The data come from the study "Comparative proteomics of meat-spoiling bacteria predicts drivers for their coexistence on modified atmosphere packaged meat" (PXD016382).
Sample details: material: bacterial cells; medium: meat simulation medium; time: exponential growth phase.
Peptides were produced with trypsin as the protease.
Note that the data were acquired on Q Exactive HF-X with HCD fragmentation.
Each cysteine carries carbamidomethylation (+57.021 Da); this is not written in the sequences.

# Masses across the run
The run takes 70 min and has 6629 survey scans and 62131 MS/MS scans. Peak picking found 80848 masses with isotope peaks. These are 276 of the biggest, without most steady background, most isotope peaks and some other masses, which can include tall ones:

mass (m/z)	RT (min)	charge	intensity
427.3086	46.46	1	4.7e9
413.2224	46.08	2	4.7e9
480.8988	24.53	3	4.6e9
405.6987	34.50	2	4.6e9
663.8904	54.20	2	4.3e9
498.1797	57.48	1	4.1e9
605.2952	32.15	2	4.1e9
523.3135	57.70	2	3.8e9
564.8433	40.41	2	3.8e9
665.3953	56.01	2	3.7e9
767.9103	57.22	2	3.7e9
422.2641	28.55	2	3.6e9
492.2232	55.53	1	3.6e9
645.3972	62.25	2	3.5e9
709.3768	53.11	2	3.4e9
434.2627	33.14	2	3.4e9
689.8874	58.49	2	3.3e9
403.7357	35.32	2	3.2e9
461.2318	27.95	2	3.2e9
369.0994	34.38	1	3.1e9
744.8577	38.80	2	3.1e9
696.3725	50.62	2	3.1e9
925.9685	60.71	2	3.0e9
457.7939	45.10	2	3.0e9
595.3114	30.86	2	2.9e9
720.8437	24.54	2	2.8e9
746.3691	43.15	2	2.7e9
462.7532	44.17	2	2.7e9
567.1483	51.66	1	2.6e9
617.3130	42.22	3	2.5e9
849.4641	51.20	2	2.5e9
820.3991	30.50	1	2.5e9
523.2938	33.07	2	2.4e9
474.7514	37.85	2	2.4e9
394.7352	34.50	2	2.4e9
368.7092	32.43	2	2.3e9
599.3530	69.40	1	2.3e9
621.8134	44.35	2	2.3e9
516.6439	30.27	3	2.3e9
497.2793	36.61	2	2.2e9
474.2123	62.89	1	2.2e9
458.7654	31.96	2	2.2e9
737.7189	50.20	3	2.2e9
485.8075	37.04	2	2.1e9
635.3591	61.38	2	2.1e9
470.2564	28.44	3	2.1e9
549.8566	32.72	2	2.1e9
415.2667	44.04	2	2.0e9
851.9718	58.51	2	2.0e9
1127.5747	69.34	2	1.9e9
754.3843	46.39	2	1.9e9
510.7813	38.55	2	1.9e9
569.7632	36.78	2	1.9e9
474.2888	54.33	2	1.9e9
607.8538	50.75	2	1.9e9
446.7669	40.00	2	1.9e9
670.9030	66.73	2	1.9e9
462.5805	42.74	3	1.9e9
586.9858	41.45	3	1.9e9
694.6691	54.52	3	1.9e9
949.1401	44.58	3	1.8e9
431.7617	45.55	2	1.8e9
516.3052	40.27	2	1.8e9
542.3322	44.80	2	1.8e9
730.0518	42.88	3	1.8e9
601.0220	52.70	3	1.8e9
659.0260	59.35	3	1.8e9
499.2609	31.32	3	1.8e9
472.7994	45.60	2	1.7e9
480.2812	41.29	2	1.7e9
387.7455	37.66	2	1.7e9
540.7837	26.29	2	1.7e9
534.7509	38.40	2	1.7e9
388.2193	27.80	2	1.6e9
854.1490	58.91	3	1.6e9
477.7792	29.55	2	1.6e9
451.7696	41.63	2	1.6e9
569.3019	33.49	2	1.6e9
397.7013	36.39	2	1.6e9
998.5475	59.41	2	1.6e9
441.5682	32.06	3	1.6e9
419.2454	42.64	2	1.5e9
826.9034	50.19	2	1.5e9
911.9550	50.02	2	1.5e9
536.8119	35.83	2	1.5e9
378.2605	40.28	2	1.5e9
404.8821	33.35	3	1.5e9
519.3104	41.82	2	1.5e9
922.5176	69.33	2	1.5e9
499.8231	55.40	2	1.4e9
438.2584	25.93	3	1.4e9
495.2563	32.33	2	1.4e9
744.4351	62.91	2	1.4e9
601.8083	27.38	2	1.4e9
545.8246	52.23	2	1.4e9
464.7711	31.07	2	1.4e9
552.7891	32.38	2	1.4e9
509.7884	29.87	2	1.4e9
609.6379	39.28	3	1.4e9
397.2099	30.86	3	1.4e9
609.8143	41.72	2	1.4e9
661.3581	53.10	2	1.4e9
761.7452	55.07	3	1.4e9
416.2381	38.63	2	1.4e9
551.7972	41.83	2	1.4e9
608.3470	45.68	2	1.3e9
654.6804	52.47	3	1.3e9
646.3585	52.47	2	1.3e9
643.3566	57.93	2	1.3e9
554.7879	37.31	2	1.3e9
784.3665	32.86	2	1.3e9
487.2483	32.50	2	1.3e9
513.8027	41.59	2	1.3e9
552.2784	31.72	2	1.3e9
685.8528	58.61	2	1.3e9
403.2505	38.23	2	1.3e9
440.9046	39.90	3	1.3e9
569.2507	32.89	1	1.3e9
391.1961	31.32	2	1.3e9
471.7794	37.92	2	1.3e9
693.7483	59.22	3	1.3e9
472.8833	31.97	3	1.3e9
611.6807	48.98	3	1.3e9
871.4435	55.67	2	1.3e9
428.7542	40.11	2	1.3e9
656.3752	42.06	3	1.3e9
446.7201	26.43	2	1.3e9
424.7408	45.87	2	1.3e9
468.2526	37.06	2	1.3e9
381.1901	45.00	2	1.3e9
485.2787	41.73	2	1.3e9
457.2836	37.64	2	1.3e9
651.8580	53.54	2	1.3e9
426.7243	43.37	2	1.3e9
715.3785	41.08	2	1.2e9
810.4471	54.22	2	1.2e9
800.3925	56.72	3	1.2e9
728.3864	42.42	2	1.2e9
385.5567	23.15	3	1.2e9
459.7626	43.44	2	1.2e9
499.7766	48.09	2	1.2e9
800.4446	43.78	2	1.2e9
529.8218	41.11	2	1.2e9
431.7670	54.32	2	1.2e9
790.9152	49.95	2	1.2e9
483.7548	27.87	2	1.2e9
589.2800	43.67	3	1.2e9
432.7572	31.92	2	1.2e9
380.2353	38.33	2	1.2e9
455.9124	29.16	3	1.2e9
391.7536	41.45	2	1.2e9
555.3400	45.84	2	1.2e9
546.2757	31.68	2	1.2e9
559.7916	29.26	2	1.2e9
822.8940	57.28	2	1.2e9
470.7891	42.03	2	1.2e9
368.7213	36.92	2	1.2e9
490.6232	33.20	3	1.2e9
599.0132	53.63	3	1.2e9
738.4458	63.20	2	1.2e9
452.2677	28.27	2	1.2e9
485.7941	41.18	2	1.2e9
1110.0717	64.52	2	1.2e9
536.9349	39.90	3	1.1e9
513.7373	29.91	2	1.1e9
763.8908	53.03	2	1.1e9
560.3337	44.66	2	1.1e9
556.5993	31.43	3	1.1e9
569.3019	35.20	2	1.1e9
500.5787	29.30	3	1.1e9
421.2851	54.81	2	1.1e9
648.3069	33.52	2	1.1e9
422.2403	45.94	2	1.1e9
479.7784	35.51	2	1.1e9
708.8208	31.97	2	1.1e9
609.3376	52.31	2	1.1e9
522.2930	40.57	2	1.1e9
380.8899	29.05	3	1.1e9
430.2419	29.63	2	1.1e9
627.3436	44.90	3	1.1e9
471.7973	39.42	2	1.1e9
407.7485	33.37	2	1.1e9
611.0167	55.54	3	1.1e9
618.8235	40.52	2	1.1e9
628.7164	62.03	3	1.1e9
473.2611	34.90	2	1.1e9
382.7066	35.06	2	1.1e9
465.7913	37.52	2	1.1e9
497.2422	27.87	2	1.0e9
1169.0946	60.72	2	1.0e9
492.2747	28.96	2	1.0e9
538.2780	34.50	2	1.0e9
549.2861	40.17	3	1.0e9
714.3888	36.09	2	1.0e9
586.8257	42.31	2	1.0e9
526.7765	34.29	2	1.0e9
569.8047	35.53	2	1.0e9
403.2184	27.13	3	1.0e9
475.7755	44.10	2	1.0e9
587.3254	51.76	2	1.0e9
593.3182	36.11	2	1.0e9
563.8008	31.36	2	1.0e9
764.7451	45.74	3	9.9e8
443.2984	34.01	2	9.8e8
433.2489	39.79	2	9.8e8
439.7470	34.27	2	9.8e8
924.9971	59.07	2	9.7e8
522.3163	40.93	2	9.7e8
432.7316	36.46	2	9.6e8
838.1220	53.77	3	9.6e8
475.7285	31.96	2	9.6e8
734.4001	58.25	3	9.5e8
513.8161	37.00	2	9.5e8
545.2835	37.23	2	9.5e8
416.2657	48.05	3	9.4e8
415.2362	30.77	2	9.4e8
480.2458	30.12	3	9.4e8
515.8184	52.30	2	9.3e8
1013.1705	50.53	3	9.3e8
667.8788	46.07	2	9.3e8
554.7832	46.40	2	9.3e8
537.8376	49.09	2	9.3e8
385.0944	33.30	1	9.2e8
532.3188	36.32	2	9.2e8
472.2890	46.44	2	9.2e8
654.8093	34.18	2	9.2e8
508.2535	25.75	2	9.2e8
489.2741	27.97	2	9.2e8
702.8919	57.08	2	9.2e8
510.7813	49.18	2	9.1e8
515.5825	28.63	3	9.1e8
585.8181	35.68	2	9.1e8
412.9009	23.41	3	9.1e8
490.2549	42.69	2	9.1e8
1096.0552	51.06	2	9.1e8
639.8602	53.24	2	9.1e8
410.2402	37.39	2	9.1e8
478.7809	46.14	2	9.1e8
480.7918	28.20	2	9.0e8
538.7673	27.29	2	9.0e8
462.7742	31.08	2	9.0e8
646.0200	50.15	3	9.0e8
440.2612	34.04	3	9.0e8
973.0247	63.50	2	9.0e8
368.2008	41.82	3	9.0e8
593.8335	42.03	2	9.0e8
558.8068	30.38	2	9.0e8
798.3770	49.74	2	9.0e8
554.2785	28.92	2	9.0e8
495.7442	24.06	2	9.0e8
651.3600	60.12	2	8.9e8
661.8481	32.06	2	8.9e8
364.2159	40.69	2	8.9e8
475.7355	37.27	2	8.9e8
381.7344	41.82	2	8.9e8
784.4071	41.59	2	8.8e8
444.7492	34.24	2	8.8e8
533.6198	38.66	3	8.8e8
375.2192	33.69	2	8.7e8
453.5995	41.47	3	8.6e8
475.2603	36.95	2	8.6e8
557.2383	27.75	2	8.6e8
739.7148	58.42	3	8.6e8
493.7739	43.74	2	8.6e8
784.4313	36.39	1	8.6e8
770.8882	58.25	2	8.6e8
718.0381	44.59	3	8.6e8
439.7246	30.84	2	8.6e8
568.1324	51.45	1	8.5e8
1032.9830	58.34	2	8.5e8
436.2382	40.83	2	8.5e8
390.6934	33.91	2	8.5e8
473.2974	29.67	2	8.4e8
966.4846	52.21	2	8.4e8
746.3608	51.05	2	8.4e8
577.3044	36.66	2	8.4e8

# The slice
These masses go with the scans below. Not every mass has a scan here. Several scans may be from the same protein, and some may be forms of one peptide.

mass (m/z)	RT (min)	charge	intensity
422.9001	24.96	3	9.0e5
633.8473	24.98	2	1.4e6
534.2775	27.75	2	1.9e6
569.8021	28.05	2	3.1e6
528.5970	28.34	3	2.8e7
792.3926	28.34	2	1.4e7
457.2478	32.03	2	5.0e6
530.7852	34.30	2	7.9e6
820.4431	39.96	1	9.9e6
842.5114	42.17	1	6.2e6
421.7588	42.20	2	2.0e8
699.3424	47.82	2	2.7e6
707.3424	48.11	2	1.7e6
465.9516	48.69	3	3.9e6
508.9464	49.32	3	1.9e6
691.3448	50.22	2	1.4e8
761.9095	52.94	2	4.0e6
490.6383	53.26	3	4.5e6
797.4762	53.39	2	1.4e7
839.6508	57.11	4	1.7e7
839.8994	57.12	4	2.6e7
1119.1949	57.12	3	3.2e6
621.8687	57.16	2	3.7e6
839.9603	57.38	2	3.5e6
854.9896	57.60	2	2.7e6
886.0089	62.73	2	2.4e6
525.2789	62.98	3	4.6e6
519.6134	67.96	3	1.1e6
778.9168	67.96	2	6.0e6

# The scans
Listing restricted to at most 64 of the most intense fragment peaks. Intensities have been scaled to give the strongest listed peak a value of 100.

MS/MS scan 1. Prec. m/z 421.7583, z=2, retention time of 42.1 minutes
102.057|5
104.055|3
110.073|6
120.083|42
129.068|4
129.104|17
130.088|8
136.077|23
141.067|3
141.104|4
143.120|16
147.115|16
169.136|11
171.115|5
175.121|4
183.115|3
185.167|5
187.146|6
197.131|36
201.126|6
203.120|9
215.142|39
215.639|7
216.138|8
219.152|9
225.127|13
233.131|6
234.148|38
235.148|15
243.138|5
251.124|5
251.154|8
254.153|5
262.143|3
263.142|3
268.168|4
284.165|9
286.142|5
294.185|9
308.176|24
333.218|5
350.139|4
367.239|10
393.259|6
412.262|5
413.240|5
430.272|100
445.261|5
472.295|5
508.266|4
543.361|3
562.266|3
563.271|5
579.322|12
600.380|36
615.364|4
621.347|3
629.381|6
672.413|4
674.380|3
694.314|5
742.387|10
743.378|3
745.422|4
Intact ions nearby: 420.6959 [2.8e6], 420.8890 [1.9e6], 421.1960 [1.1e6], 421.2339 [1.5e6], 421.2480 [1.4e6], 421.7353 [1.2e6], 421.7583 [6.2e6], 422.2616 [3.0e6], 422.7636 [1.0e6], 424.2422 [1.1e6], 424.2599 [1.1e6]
Potential peptides:
#1 ELGLPVSK, probability 99%
Labelled peaks: 430.27 (y4), 215.14 (a2), 234.15 (y2), 600.38 (y6), 197.13 (internal PV), 129.10 (y1-H2O), 143.12 (internal LG-CO), 147.12 (y1), 225.13 (b2-H2O), 169.14 (internal PV-CO), 367.24 (internal GLPV), 284.17 (internal PVS), 130.09 (y1-NH3), 216.14 (y2-H2O), 215.64 (y4^2+), 171.12 (internal LG), 333.22 (y3), 102.06 (a1), 412.26 (y4-H2O), 243.14 (b2), 268.17 (internal GLP), 543.36 (y5)

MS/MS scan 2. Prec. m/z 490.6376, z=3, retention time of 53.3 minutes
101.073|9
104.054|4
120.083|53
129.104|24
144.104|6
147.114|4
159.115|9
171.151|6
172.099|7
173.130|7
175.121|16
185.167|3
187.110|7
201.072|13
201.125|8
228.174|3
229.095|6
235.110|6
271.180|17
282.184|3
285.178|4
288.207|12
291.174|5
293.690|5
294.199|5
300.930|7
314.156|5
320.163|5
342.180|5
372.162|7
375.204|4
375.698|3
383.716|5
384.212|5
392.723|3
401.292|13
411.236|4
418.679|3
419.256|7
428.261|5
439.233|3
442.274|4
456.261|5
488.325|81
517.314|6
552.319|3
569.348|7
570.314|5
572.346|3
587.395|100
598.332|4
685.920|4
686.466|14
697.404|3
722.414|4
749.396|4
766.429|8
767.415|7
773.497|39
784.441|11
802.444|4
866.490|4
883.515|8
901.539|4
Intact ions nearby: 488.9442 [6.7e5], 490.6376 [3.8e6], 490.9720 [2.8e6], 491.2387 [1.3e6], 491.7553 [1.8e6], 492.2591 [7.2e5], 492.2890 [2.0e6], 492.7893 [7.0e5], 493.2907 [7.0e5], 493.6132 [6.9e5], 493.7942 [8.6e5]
Potential peptides:
#1 VKNNLQSVVSLLR, probability 99%
Labelled peaks: 587.40 (y5), 488.33 (y4), 773.50 (y7), 271.18 (y2-NH3), 175.12 (y1), 686.47 (y6), 401.29 (y3), 288.21 (y2), 784.44 (b7), 159.12 (internal SV-CO), 101.07 (Imm-Q), 883.52 (b8), 201.13 (internal SL), 766.43 (b7-H2O), 767.42 (b7-NH3), 173.13 (internal SL-CO), 187.11 (internal SV), 569.35 (b5), 229.10 (internal NN), 384.21 (b7-NH3^2+), 456.26 (b4), 294.20 (y5^2+), 342.18 (internal NNL), 383.72 (b7-H2O^2+), 866.49 (b8-NH3), 285.18 (b5^2+), 442.27 (y8-H2O^2+), 685.92 (y12^2+), 392.72 (b7^2+), 697.40 (b6), 228.17 (b2), 439.23 (b4-NH3), 552.32 (b5-NH3)

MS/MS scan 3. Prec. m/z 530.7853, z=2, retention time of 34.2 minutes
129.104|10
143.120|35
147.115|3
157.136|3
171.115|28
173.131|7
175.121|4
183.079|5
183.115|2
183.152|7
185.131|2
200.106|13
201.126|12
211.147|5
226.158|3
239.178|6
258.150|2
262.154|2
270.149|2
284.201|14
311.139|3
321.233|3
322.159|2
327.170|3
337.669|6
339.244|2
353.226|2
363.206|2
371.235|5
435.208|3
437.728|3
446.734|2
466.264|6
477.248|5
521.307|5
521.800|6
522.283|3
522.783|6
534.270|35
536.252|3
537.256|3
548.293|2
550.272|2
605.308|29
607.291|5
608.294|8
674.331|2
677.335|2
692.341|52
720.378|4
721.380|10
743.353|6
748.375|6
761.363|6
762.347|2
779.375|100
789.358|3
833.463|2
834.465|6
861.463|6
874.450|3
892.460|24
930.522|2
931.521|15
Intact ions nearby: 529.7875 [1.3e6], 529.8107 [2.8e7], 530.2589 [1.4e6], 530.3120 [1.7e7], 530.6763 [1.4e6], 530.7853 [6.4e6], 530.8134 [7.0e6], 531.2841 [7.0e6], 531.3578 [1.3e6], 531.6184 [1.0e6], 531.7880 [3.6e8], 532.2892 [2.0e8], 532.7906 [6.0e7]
Potential peptides:
#1 AQIAELCQK, probability 90%
Labelled peaks: 200.11 (b2), 129.10 (y1-H2O), 748.38 (y6), 861.46 (y7), 183.08 (b2-NH3), 147.12 (y1), 435.21 (y3), 258.15 (y2-NH3), 548.29 (y4), 677.34 (y5)

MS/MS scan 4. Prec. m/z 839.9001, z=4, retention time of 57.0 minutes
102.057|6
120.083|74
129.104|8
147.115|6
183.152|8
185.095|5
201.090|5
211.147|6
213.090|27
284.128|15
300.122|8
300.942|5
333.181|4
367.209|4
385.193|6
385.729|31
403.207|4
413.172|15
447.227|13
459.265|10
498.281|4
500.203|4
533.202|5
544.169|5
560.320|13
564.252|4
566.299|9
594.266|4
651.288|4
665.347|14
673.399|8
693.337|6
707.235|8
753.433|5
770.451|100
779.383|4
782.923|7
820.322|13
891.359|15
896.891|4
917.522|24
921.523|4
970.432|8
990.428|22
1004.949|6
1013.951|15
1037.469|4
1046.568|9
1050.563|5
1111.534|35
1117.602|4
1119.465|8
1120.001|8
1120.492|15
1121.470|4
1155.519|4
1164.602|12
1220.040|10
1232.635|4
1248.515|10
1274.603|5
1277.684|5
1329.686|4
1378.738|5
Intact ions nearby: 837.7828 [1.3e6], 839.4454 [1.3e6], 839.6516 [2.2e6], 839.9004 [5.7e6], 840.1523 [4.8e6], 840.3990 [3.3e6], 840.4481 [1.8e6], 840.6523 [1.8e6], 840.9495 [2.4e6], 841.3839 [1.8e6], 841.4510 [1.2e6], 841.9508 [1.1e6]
Potential peptides:
#1 CMDHYLAVEEKPDFGFSPDAEFPIINGEK via the M+1 peak, probability 99%
Labelled peaks: 770.45 (y7), 120.08 (Imm-F), 385.73 (y7^2+), 213.09 (internal PD), 917.52 (y8), 990.43 (b8), 284.13 (internal PDA), 413.17 (internal PDAE), 1013.95 (b17^2+), 891.36 (b7), 665.35 (y12^2+), 447.23 (y4), 820.32 (b6), 1248.52 (b10), 459.27 (y8^2+), 1220.04 (b21^2+), 1046.57 (y9), 1120.00 (b19^2+), 707.24 (b5), 300.12 (internal SPD), 183.15 (internal PI-CO), 970.43 (b16^2+), 673.40 (y6), 129.10 (y1-H2O), 1119.47 (b9), 211.15 (internal PI), 102.06 (Imm-E), 147.12 (y1), 1004.95 (b17-H2O^2+), 753.43 (y7-NH3), 544.17 (b4), 185.10 (internal SP), 201.09 (internal AE), 651.29 (internal PDFGFS), 1117.60 (y10), 1232.64 (y11), 333.18 (y3), 1155.52 (b20^2+), 896.89 (b15^2+), 1329.69 (y12), 564.25 (internal PDFGF)

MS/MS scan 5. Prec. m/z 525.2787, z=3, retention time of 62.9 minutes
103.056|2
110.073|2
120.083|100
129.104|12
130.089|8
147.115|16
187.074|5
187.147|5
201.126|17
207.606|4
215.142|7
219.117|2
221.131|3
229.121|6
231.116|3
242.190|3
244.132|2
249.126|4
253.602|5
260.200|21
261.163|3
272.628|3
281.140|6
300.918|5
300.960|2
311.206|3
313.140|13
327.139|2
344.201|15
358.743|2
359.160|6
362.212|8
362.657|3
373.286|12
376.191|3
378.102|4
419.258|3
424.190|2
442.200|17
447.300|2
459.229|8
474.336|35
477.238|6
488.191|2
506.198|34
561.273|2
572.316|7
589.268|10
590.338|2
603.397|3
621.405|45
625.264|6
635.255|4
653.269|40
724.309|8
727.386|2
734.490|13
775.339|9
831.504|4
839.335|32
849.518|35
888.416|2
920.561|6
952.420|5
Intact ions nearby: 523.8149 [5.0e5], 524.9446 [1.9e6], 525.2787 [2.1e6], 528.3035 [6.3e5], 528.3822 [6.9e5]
Potential peptides:
#1 KDDM[Oxidation]FADLFTLLK via the M+1 peak, probability 99%
Labelled peaks: 120.08 (Imm-F), 621.41 (y5), 653.27 (b5), 849.52 (y7), 474.34 (y4), 506.20 (b4), 839.34 (b7), 260.20 (y2), 442.20 (b4-CH4SO), 201.13 (internal DL-CO), 147.12 (y1), 344.20 (internal LFT-H2O), 734.49 (y6), 373.29 (y3), 129.10 (y1-H2O), 589.27 (b5-CH4SO), 775.34 (b7-CH4SO), 130.09 (y1-NH3), 724.31 (b6), 362.21 (internal LFT), 215.14 (internal TL), 920.56 (y8), 229.12 (internal DL), 477.24 (internal DLFT), 359.16 (b3), 187.07 (internal AD), 952.42 (b8), 187.15 (y3^2+), 253.60 (b4^2+), 378.10 (internal DDM[Oxidation]), 831.50 (y7-H2O), 635.26 (b5-H2O), 249.13 (internal FT), 231.12 (internal FT-H2O), 362.66 (b6^2+), 376.19 (internal DLF), 261.16 (internal LF), 603.40 (y5-H2O), 242.19 (y2-H2O), 311.21 (y5^2+), 221.13 (internal FT-CO), 244.13 (b2), 327.14 (b5^2+), 488.19 (b4-H2O), 888.42 (b8-CH4SO), 358.74 (y6-H2O^2+), 219.12 (internal FA)

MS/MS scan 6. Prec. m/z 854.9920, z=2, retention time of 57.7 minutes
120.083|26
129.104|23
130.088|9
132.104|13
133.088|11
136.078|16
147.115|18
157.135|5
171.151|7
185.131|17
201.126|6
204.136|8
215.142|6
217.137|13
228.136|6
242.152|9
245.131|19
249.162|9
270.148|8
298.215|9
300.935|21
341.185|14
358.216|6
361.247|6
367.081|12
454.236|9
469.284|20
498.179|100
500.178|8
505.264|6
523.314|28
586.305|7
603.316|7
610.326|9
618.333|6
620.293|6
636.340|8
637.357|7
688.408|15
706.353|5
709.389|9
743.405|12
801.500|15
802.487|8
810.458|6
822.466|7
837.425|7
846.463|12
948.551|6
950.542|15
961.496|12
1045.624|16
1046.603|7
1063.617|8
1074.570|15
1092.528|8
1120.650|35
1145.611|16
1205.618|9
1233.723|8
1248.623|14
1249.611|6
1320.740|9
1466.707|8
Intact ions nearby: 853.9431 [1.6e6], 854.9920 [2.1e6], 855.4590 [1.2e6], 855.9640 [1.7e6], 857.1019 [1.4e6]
Potential peptides:
#1 VSTTSLGLQIVNSYVK, probability 99%
Labelled peaks: 1120.65 (y10), 523.31 (y9-H2O^2+), 129.10 (y1-H2O), 147.12 (y1), 136.08 (Imm-Y), 1045.62 (y9-H2O), 950.54 (y8), 846.46 (precursor-NH3^2+), 610.33 (y5), 709.39 (y6), 1320.74 (y12), 130.09 (y1-NH3), 1063.62 (y9), 1233.72 (y11), 270.15 (b3-H2O), 1046.60 (y9-NH3), 822.47 (y7)

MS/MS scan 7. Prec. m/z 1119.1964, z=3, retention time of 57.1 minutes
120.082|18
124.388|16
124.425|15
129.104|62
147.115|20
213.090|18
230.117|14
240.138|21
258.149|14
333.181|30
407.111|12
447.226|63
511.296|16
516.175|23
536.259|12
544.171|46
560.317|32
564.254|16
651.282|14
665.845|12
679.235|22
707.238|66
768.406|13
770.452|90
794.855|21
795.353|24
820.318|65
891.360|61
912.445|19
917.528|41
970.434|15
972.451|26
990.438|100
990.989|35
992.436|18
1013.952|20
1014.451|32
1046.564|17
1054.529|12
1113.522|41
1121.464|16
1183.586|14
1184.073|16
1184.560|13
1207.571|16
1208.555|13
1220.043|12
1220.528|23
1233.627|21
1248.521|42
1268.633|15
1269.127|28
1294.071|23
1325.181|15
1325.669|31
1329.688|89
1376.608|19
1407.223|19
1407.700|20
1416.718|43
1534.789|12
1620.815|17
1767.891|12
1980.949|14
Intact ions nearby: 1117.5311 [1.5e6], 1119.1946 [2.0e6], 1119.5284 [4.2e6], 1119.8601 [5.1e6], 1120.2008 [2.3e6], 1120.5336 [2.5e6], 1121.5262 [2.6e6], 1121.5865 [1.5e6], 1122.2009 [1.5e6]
Potential peptides:
#1 CMDHYLAVEEKPDFGFSPDAEFPIINGEK, probability 99%
Labelled peaks: 990.44 (b8), 770.45 (y7), 1329.69 (y12), 707.24 (b5), 820.32 (b6), 447.23 (y4), 129.10 (y1-H2O), 891.36 (b7), 544.17 (b4), 1416.72 (y13), 1248.52 (b10), 917.53 (y8), 1113.52 (precursor-NH3^3+), 560.32 (y5), 1014.45 (b17^2+ isotope), 333.18 (y3), 1269.13 (y23^2+ isotope), 795.35 (b13^2+ isotope), 1220.53 (a10), 516.18 (a4), 794.86 (b13^2+), 1013.95 (b17^2+), 147.12 (y1), 1376.61 (b11), 120.08 (Imm-F), 213.09 (internal PD), 1620.82 (y15), 1046.56 (y9), 564.25 (internal PDFGF), 1268.63 (y23^2+), 1325.18 (y24^2+), 970.43 (b16^2+), 651.28 (internal PDFGFS), 258.15 (y2-H2O), 1183.59 (y21^2+), 407.11 (b3), 1220.04 (b21^2+), 1054.53 (y19^2+), 1767.89 (y16)

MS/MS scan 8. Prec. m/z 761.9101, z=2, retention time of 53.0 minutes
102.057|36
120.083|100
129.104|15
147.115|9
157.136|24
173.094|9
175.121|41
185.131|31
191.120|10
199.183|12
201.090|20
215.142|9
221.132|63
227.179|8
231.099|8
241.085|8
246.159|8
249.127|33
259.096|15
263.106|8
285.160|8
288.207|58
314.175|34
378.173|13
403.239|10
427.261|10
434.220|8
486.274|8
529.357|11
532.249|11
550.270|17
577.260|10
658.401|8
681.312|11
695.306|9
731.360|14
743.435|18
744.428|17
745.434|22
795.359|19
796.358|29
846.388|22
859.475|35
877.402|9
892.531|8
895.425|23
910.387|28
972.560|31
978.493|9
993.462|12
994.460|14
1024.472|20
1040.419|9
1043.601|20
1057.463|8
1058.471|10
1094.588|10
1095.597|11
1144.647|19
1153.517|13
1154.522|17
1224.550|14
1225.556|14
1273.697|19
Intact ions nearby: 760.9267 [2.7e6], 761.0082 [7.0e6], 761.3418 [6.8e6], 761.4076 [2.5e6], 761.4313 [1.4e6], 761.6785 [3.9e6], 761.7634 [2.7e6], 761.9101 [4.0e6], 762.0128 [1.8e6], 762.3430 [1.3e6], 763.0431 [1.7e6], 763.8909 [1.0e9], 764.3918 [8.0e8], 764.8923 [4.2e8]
Potential peptides:
#1 TFETALNSEGLLAR via the M+1 peak, probability 99%
Labelled peaks: 120.08 (Imm-F), 221.13 (a2), 175.12 (y1), 102.06 (Imm-E), 859.48 (y8), 249.13 (b2), 972.56 (y9), 745.43 (y7), 1043.60 (y10), 1144.65 (y11), 1273.70 (y12), 994.46 (b9 isotope), 378.17 (b3), 993.46 (b9), 532.25 (b5-H2O), 529.36 (y5), 246.16 (y2), 658.40 (y6)

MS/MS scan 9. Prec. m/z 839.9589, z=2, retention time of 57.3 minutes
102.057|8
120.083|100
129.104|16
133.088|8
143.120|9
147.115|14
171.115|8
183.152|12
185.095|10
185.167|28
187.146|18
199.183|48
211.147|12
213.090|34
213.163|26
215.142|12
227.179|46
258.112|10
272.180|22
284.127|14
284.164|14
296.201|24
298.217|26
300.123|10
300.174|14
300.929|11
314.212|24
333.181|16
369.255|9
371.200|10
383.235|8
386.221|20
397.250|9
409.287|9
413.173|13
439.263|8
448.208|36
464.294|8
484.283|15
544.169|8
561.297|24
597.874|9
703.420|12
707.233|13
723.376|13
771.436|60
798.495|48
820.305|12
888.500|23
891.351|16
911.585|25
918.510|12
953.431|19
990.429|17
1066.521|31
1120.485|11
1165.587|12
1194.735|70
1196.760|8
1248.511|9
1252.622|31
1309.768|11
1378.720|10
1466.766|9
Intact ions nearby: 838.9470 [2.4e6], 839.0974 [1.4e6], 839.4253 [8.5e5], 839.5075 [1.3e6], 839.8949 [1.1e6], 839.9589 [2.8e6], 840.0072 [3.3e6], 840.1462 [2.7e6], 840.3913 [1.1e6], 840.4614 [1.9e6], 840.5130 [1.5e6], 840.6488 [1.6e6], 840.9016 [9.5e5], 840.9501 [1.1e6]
Potential peptides:
#1 VITISVIDDGTGFDVK, probability 99%
Labelled peaks: 120.08 (Imm-F), 1252.62 (y12), 1066.52 (y10), 185.17 (a2), 213.16 (b2), 296.20 (b3-H2O), 314.21 (b3), 953.43 (y9), 129.10 (y1-H2O), 147.12 (y1), 723.38 (y7), 1165.59 (y11), 409.29 (b4-H2O), 1466.77 (y14)
Probably mixed in: IIAADPSVLPLNTVVR, 2+, precursor 839.51. Ions: 227.18 (b2), 298.22 (b3), 369.26 (b4), 484.28 (b5), 798.50 (y7), 911.59 (y8), 1194.74 (y11), 1309.77 (y12)

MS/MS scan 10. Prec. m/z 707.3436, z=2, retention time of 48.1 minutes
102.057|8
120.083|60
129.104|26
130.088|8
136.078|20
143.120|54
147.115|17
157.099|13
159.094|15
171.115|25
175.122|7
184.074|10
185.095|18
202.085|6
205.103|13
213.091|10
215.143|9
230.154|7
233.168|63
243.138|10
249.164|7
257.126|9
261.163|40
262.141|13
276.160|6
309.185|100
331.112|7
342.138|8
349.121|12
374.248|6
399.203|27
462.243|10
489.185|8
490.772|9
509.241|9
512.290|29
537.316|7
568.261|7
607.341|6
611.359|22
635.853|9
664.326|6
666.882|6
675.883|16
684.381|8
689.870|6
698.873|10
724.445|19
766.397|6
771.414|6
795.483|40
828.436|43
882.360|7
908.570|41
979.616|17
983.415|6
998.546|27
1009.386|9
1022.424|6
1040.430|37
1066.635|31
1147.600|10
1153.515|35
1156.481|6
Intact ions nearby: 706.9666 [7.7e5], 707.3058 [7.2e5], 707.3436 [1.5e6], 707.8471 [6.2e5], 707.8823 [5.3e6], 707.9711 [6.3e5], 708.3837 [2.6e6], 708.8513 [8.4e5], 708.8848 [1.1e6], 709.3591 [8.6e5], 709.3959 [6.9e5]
Potential peptides:
#1 FIIGTDEESGW[Dioxidation]K, probability 40%
Labelled peaks: 233.17 (a2), 120.08 (Imm-F), 261.16 (b2), 1040.43 (y9), 1153.52 (y10), 129.10 (y1-H2O), 147.12 (y1), 159.09 (Imm-W), 509.24 (y4), 102.06 (Imm-E), 130.09 (y1-NH3), 568.26 (y10-H2O^2+), 882.36 (y7), 983.42 (y8), 374.25 (b3), 1022.42 (y9-H2O)

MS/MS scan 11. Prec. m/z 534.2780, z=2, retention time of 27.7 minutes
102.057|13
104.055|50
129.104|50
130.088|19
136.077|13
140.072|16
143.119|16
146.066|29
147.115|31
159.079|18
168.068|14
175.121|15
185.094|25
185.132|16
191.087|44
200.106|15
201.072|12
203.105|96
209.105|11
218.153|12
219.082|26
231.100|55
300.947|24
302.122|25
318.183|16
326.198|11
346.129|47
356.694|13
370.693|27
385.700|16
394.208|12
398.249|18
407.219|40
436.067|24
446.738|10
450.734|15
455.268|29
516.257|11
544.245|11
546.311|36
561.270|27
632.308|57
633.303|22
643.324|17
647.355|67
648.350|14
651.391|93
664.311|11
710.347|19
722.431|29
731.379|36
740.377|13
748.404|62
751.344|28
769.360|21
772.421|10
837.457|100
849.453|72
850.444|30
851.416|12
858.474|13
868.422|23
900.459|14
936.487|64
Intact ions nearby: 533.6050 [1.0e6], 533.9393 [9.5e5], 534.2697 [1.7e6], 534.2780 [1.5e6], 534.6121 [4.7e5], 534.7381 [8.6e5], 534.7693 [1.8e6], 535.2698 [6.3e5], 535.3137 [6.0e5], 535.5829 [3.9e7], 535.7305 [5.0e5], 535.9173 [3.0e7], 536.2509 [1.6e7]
Potential peptides:
#1 TEDAPVGPGPK, probability 99%
Labelled peaks: 837.46 (y9), 203.11 (a2), 651.39 (y7), 231.10 (b2), 129.10 (y1-H2O), 346.13 (b3), 147.12 (y1), 722.43 (y8), 455.27 (y5), 130.09 (y1-NH3), 398.25 (y4), 102.06 (Imm-E), 326.20 (y7^2+)

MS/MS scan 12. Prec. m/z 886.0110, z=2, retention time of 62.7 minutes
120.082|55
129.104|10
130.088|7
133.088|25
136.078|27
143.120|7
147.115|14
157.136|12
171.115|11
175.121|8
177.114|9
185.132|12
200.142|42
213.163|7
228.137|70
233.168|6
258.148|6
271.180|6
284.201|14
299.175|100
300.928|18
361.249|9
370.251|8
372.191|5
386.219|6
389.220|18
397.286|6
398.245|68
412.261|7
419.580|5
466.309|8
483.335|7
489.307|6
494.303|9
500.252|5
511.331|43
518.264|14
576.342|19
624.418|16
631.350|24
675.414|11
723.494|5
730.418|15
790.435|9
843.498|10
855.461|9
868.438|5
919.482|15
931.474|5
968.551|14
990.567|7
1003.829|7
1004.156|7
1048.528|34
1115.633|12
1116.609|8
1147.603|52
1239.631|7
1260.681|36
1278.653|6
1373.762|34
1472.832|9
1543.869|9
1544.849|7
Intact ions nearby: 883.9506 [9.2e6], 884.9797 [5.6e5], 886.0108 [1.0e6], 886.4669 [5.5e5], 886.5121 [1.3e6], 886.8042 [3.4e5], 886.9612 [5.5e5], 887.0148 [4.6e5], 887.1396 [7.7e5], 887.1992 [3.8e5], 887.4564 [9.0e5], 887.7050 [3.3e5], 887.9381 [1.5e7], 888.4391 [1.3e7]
Potential peptides:
#1 NIAVLIVEEDVSQTIK, probability 99%
Labelled peaks: 299.18 (b3), 228.14 (b2), 398.25 (b4), 1147.60 (y10), 511.33 (b5), 200.14 (a2), 1260.68 (y11), 1048.53 (y9), 1373.76 (y12), 576.34 (y5), 624.42 (b6), 919.48 (y8), 147.12 (y1), 284.20 (internal IAV), 157.14 (internal IA-CO), 185.13 (internal IA), 675.41 (y6), 171.12 (internal AV), 129.10 (y1-H2O), 361.25 (y3), 1472.83 (y13), 1543.87 (y14), 790.44 (y7), 494.30 (b5-NH3), 370.25 (a4), 143.12 (internal AV-CO), 483.34 (a5), 213.16 (internal VL), 130.09 (y1-NH3), 489.31 (y4), 271.18 (a3), 397.29 (internal IAVL), 723.49 (b7)

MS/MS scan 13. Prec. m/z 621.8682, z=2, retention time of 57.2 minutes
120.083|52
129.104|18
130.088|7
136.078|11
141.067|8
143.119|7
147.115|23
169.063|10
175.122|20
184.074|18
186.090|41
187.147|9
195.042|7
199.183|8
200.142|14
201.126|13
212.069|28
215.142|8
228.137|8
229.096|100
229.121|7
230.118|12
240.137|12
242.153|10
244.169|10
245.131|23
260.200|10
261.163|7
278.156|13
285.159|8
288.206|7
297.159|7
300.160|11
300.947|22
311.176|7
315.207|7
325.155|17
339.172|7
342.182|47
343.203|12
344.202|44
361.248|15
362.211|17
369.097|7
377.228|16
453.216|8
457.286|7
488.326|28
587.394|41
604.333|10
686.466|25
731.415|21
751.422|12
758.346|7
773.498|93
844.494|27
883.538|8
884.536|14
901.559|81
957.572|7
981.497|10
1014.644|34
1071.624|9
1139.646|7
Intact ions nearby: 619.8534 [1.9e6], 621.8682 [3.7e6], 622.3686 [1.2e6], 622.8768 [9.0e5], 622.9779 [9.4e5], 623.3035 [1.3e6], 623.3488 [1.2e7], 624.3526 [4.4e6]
Compared with scan 2, this peptide measures about 227.17 Da lighter. Shared peaks include scan 2's y1, y2, y4, y5, y6 and y7. Shifted by that mass: scan 2's b4 to 229.10 (b2 here), b5 to 342.18 (b3 here).
Potential peptides:
#1 NNLQSVVSLLR, probability 99%
Labelled peaks: 229.10 (b2), 773.50 (y7), 901.56 (y8), 342.18 (b3), 587.39 (y5), 1014.64 (y9), 212.07 (b2-NH3), 488.33 (y4), 686.47 (y6), 175.12 (y1), 325.16 (b3-NH3), 884.54 (y8-NH3), 200.14 (internal NL-CO), 201.13 (internal SL), 242.15 (internal LQ), 228.14 (internal NL), 453.22 (b4-NH3), 288.21 (y2)

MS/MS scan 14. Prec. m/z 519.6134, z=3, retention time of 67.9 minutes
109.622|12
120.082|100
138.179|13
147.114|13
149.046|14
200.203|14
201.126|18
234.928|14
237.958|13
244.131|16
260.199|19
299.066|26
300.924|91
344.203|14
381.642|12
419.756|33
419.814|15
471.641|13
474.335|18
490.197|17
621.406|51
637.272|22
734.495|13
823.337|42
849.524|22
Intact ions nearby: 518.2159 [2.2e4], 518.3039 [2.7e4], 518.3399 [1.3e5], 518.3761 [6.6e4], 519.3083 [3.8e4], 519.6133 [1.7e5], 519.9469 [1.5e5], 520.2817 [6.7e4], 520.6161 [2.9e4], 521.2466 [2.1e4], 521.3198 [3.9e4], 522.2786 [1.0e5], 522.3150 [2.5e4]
Potential peptides:
#1 KDDMFADLFTLLK, probability 99%
Labelled peaks: 120.08 (Imm-F), 621.41 (y5), 823.34 (b7), 637.27 (b5), 849.52 (y7), 260.20 (y2), 474.34 (y4), 490.20 (b4), 244.13 (b2), 734.50 (y6), 147.11 (y1)

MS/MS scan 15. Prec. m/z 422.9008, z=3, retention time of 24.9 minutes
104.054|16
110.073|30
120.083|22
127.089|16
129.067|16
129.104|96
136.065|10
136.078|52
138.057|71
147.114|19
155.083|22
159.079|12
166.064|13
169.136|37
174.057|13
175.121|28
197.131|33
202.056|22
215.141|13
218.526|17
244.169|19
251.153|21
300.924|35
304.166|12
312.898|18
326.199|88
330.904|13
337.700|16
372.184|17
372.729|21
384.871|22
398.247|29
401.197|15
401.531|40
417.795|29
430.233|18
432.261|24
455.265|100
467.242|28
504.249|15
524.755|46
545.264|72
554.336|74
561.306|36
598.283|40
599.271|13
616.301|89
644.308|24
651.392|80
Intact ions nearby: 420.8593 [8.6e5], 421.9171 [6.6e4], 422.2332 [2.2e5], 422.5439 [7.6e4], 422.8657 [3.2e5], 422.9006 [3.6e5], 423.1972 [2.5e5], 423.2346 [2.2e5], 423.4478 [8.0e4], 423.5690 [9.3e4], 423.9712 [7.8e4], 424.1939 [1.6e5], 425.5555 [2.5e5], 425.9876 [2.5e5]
Compared with scan 11, the neutral mass is about 199.14 Da heavier. Recurring here: scan 11's y1, y4, y5, y7 and y7^2+. Moved by the same mass: that scan's b2 to 430.23 (b4 here), b3 to 545.26 (b5 here).
Potential peptides:
#1 KATEDAPVGPGPK, probability 99%
Labelled peaks: 455.27 (y5), 129.10 (y1-H2O), 616.30 (b6), 326.20 (y7^2+), 651.39 (y7), 554.34 (y6), 545.26 (b5), 598.28 (b6-H2O), 398.25 (y4), 147.11 (y1), 244.17 (y2), 430.23 (b4), 599.27 (b6-NH3)

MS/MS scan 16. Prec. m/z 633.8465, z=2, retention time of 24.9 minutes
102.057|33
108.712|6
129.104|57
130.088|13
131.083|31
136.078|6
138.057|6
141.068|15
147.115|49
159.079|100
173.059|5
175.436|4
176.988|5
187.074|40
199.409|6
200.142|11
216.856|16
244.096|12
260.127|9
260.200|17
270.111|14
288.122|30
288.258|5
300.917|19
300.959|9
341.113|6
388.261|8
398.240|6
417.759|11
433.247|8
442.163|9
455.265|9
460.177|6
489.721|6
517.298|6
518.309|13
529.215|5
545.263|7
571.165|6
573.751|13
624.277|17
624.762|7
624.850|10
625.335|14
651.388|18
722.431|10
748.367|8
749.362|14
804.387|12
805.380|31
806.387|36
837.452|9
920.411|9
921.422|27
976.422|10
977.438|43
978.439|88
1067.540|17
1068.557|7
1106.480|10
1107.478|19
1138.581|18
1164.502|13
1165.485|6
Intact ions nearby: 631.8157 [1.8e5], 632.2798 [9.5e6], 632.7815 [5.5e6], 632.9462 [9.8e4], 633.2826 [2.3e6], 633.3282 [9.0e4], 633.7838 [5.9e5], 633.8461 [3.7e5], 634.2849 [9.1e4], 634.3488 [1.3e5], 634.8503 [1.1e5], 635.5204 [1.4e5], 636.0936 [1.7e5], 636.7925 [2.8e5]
The same neutral mass as scan 15, in a different charge state and at about the same time. Recurring here: that scan's b5, y1, y4, y5 and y7.
Potential peptides:
#1 KATEDAPVGPGPK, probability 99%
Labelled peaks: 129.10 (y1-H2O), 147.12 (y1), 102.06 (Imm-E), 651.39 (y7), 1138.58 (y12), 1067.54 (y11), 625.34 (precursor-NH3^2+), 130.09 (y1-NH3), 200.14 (b2), 624.85 (precursor-H2O^2+), 722.43 (y8), 455.27 (y5), 837.45 (y9), 545.26 (b5), 398.24 (y4)

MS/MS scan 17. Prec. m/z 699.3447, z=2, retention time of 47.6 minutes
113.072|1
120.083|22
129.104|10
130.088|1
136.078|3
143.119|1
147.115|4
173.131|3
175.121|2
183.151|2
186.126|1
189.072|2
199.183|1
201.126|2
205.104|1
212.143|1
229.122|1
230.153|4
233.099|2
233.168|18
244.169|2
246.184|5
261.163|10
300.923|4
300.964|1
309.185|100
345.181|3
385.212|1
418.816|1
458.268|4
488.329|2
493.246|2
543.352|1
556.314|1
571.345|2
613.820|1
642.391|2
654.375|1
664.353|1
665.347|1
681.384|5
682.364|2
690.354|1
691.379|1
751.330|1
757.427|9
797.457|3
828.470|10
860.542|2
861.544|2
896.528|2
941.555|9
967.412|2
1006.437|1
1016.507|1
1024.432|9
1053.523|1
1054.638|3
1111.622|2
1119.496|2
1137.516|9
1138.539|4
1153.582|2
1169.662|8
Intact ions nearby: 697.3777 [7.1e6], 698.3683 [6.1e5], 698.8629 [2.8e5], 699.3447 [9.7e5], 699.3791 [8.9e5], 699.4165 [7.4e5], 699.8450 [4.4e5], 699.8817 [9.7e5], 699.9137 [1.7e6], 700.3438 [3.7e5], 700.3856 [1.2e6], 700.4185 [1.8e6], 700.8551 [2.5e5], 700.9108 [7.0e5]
Potential peptides:
#1 FIIGTDEESGW[Oxidation]K, probability 70%
Labelled peaks: 120.08 (Imm-F), 233.17 (a2), 129.10 (y1-H2O), 261.16 (b2), 1137.52 (y10), 1024.43 (y9), 147.12 (y1), 967.41 (y8), 493.25 (y4), 751.33 (y6), 130.09 (y1-NH3)

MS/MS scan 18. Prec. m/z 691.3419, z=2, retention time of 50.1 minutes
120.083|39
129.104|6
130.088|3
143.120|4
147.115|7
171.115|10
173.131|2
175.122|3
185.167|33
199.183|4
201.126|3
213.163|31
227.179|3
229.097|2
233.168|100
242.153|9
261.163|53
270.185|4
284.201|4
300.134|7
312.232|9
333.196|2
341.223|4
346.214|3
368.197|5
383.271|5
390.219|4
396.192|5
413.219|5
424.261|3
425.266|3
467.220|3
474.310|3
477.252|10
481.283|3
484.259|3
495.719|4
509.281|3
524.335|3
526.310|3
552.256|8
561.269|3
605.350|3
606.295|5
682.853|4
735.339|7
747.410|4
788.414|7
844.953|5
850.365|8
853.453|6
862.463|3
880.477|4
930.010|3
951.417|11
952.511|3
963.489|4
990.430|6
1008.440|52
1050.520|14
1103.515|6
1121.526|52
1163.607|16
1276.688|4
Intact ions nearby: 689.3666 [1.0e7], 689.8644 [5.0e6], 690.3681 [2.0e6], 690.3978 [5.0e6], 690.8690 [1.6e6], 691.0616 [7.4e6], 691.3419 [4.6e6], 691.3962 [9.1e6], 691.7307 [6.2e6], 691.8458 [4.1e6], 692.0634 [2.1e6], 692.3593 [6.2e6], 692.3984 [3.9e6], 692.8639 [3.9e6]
Potential peptides:
#1 FIIGTDEESGWK, probability 99%
Labelled peaks: 233.17 (a2), 261.16 (b2), 1121.53 (y10), 1008.44 (y9), 120.08 (Imm-F), 951.42 (y8), 477.25 (y4), 171.12 (internal IG), 850.37 (y7), 552.26 (y10-H2O^2+), 735.34 (y6), 147.12 (y1), 990.43 (y9-H2O), 1103.52 (y10-H2O), 129.10 (y1-H2O), 606.30 (y5), 390.22 (y3), 143.12 (internal IG-CO), 199.18 (internal II-CO), 495.72 (y9-H2O^2+), 284.20 (internal IIG), 130.09 (y1-NH3), 561.27 (y10^2+), 227.18 (internal II), 333.20 (y2)

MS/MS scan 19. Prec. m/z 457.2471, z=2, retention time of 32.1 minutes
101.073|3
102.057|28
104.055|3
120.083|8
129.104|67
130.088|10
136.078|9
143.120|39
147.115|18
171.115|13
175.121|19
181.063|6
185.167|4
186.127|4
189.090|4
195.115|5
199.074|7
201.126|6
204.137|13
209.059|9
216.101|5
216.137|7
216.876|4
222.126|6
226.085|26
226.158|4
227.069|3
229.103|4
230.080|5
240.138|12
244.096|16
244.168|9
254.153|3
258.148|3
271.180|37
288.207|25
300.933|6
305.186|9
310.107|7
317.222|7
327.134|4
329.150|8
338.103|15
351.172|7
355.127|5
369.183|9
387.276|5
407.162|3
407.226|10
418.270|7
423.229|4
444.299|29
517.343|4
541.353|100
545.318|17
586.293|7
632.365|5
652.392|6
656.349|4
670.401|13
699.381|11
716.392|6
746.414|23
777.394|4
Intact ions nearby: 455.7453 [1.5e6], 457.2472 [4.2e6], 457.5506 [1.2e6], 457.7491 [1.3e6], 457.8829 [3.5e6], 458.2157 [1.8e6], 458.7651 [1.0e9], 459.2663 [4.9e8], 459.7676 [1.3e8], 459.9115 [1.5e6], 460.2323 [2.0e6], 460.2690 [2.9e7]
Potential peptides:
#1 ENEPGVLR, probability 99%
Labelled peaks: 541.35 (y5), 271.18 (y5^2+), 444.30 (y4), 102.06 (a1), 226.09 (b2-H2O), 288.21 (y2), 175.12 (y1), 244.10 (b2), 670.40 (y6), 652.39 (y6-H2O), 355.13 (b3-H2O), 387.28 (y3), 216.10 (a2), 227.07 (b2-NH3), 254.15 (internal PGV)

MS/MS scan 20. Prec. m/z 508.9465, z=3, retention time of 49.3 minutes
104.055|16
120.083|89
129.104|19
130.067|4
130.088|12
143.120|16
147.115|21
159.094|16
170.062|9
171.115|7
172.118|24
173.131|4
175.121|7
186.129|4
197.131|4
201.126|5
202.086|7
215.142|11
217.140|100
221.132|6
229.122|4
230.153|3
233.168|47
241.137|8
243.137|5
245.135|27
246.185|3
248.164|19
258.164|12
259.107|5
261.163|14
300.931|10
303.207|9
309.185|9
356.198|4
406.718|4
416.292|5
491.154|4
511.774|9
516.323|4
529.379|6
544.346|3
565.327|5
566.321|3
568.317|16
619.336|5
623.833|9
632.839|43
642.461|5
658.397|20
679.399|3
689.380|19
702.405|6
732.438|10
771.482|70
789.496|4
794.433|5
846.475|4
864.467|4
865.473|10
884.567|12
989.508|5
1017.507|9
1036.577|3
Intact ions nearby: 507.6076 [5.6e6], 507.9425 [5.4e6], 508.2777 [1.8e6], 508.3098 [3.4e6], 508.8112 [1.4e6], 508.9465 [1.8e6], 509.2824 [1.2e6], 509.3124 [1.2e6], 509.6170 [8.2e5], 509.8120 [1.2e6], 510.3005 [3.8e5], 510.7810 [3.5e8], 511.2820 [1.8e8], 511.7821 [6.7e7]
Potential peptides:
#1 FLEIGERDGFITK, probability 99%
Labelled peaks: 120.08 (Imm-F), 233.17 (a2), 632.84 (y11^2+), 147.12 (y1), 129.10 (y1-H2O), 248.16 (y2), 689.38 (y12^2+), 568.32 (y10^2+), 261.16 (b2), 130.09 (y1-NH3), 1017.51 (b9), 623.83 (y11-H2O^2+), 511.77 (y9^2+), 230.15 (y2-H2O)
Probably mixed in: MILNQLGVK, 2+, precursor 508.31. Ions: 245.14 (b2), 246.19 (y2), 303.21 (y3), 416.29 (y4), 658.40 (y6), 771.48 (y7), 884.57 (y8)

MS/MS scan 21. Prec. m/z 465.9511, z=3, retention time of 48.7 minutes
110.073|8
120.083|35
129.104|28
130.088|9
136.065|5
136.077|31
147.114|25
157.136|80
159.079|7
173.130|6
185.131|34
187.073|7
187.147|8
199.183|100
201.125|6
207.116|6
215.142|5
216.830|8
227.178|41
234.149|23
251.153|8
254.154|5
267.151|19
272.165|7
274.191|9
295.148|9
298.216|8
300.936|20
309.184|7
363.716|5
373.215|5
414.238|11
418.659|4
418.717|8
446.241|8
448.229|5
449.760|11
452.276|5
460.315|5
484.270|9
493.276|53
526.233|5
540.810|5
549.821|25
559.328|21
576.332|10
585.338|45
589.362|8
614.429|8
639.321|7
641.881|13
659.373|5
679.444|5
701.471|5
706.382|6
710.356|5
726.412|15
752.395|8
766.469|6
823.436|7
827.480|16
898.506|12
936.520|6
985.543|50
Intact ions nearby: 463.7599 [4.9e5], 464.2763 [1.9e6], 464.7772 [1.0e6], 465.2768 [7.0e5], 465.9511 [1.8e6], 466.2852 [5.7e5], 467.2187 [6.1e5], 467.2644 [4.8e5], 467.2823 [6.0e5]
Potential peptides:
#1 ILAISATHELLSK, probability 99%
Labelled peaks: 199.18 (a2), 157.14 (internal LA-CO), 493.28 (y9^2+), 985.54 (y9), 585.34 (y11^2+), 227.18 (b2), 185.13 (internal LA), 129.10 (y1-H2O), 549.82 (y10^2+), 147.11 (y1), 234.15 (y2), 827.48 (y7), 641.88 (y12^2+), 898.51 (y8), 414.24 (y7^2+), 449.76 (y8^2+), 576.33 (y11-H2O^2+), 130.09 (y1-NH3), 484.27 (y9-H2O^2+), 110.07 (Imm-H), 589.36 (y5), 298.22 (b3), 159.08 (internal SA), 272.17 (internal AIS), 201.13 (internal IS), 173.13 (internal IS-CO), 936.52 (b9), 540.81 (y10-H2O^2+), 254.15 (internal AIS-H2O), 373.22 (internal ISAT), 460.32 (y4), 363.72 (y6^2+)

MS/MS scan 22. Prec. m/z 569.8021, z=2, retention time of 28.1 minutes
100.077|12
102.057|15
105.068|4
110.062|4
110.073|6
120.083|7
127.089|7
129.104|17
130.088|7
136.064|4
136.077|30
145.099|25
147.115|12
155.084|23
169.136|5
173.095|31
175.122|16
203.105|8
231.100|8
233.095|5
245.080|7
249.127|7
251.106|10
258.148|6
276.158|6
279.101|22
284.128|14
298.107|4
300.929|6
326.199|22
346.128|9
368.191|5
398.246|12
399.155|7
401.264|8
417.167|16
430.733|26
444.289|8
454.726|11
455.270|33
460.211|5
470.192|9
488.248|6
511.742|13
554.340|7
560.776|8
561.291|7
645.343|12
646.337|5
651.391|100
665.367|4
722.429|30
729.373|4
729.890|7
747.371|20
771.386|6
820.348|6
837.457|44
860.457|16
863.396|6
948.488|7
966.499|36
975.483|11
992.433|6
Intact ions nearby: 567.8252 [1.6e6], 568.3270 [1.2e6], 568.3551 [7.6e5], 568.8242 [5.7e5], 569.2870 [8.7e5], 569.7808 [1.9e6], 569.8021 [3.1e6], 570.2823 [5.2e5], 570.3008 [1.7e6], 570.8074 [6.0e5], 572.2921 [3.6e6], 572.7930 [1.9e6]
Against scan 11, this peptide measures about 71.05 Da heavier. Recurring here: scan 11's y1, y4, y5, y7, y7^2+, y8 and y9. Shifted by that mass: that scan's b3 to 417.17 (b4 here).
Potential peptides:
#1 ATEDAPVGPGPK, probability 90%
Labelled peaks: 651.39 (y7), 837.46 (y9), 966.50 (y10), 455.27 (y5), 173.10 (b2), 722.43 (y8), 145.10 (a2), 155.08 (b2-H2O), 326.20 (y7^2+), 129.10 (y1-H2O), 417.17 (b4), 102.06 (Imm-E), 284.13 (b3-H2O), 398.25 (y4), 147.12 (y1), 346.13 (internal TED), 470.19 (b5-H2O), 203.11 (internal TE-CO), 231.10 (internal TE), 130.09 (y1-NH3), 399.16 (b4-H2O), 948.49 (y10-H2O), 554.34 (y6), 245.08 (internal ED)

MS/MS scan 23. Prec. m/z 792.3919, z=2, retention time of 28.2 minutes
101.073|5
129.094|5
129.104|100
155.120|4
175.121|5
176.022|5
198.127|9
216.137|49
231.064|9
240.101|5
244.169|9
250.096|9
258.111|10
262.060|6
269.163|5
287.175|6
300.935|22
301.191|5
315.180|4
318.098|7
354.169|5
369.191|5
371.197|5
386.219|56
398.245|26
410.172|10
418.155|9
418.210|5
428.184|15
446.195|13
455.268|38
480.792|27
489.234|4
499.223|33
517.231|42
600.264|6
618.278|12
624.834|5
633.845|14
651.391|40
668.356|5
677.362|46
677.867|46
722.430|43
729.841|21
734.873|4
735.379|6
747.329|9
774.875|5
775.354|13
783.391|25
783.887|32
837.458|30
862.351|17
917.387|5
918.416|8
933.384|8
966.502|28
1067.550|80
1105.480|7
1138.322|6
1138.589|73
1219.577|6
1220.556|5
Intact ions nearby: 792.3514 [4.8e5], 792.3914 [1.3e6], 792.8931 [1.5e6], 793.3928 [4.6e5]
Against scan 15, this peptide measures about 317.09 Da heavier. Shared peaks include that scan's y2, y4, y5 and y7. Moved by the same mass: scan 15's b4 to 747.33 (b7 here), b5 to 862.35 (b8 here), b6 to 933.38 (b9 here).
Potential peptides:
#1 DDSKATEDAPVGPGPK, probability 99%
Labelled peaks: 129.10 (y1-H2O), 1067.55 (y11), 1138.59 (y12), 216.14 (internal SK), 677.87 (y14^2+ isotope), 677.36 (y14^2+), 722.43 (y8), 517.23 (b5), 651.39 (y7), 455.27 (y5), 499.22 (b5-H2O), 783.89 (precursor-H2O^2+ isotope), 837.46 (y9), 966.50 (y10), 398.25 (y4), 783.39 (precursor-H2O^2+), 862.35 (b8), 428.18 (b4-H2O), 633.85 (y13^2+), 446.20 (b4), 618.28 (b6), 231.06 (b2), 244.17 (y2), 198.13 (internal SK-H2O), 747.33 (b7), 933.38 (b9), 318.10 (b3), 735.38 (y15^2+ isotope), 287.18 (internal SKA), 600.26 (b6-H2O), 624.83 (y13-H2O^2+), 668.36 (y14-H2O^2+), 301.19 (y3), 269.16 (internal SKA-H2O), 734.87 (y15^2+), 489.23 (a5)

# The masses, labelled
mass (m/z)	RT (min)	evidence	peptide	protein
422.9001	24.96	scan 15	KATEDAPVGPGPK	pepV
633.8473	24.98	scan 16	KATEDAPVGPGPK	pepV
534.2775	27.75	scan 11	TEDAPVGPGPK	pepV
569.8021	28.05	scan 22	ATEDAPVGPGPK	pepV
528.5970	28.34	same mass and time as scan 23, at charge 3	DDSKATEDAPVGPGPK	pepV
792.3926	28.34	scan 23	DDSKATEDAPVGPGPK	pepV
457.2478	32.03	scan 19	ENEPGVLR	histidine kinase (A0AAW9JN28)
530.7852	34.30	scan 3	AQIAELCQK	histidine kinase (A0AAW9JN28)
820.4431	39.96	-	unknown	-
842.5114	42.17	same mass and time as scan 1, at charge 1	ELGLPVSK	pepV
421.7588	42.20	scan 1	ELGLPVSK	pepV
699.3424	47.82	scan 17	FIIGTDEESGW[Oxidation]K (uncertain)	pepV, if the peptide is right
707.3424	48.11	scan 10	FIIGTDEESGW[Dioxidation]K (only a guess)	pepV, if the peptide is right
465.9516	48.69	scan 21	ILAISATHELLSK	histidine kinase (A0AAW9JN28)
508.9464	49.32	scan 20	FLEIGERDGFITK	pepV
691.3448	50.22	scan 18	FIIGTDEESGWK	pepV
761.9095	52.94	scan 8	TFETALNSEGLLAR via the M+1 peak	histidine kinase (A0AAW9JN28)
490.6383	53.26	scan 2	VKNNLQSVVSLLR	histidine kinase (A0AAW9JN28)
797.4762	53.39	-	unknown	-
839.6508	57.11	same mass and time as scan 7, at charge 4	CMDHYLAVEEKPDFGFSPDAEFPIINGEK	pepV
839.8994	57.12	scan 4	CMDHYLAVEEKPDFGFSPDAEFPIINGEK via the M+1 peak	pepV
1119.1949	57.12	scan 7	CMDHYLAVEEKPDFGFSPDAEFPIINGEK	pepV
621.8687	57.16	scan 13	NNLQSVVSLLR	histidine kinase (A0AAW9JN28)
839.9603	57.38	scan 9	VITISVIDDGTGFDVK	histidine kinase (A0AAW9JN28)
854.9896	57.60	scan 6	VSTTSLGLQIVNSYVK	histidine kinase (A0AAW9JN28)
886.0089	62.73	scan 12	NIAVLIVEEDVSQTIK	histidine kinase (A0AAW9JN28)
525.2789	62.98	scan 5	KDDM[Oxidation]FADLFTLLK via the M+1 peak	pepV
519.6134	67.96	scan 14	KDDMFADLFTLLK	pepV
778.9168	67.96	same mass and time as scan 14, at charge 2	KDDMFADLFTLLK	pepV

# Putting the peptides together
- Scans 1, 4, 5, 7, 11, 14, 15, 16, 18, 20, 22 and 23: 9 peptides of Dipeptidase PepV (pepV, A0AAW9K5N3). These scans cover residues 13-25, 31-46, 52-64, 135-142 and 146-186 of its 466 residues. Scans 10 and 17 may belong here too.
- Scans 2, 3, 6, 8, 9, 12, 13, 19 and 21: 9 peptides of histidine kinase (RAK27_04045, A0AAW9JN28). These scans cover residues 4-12, 81-102, 122-137, 289-301, 323-335, 418-433 and 435-450 of its 475 residues.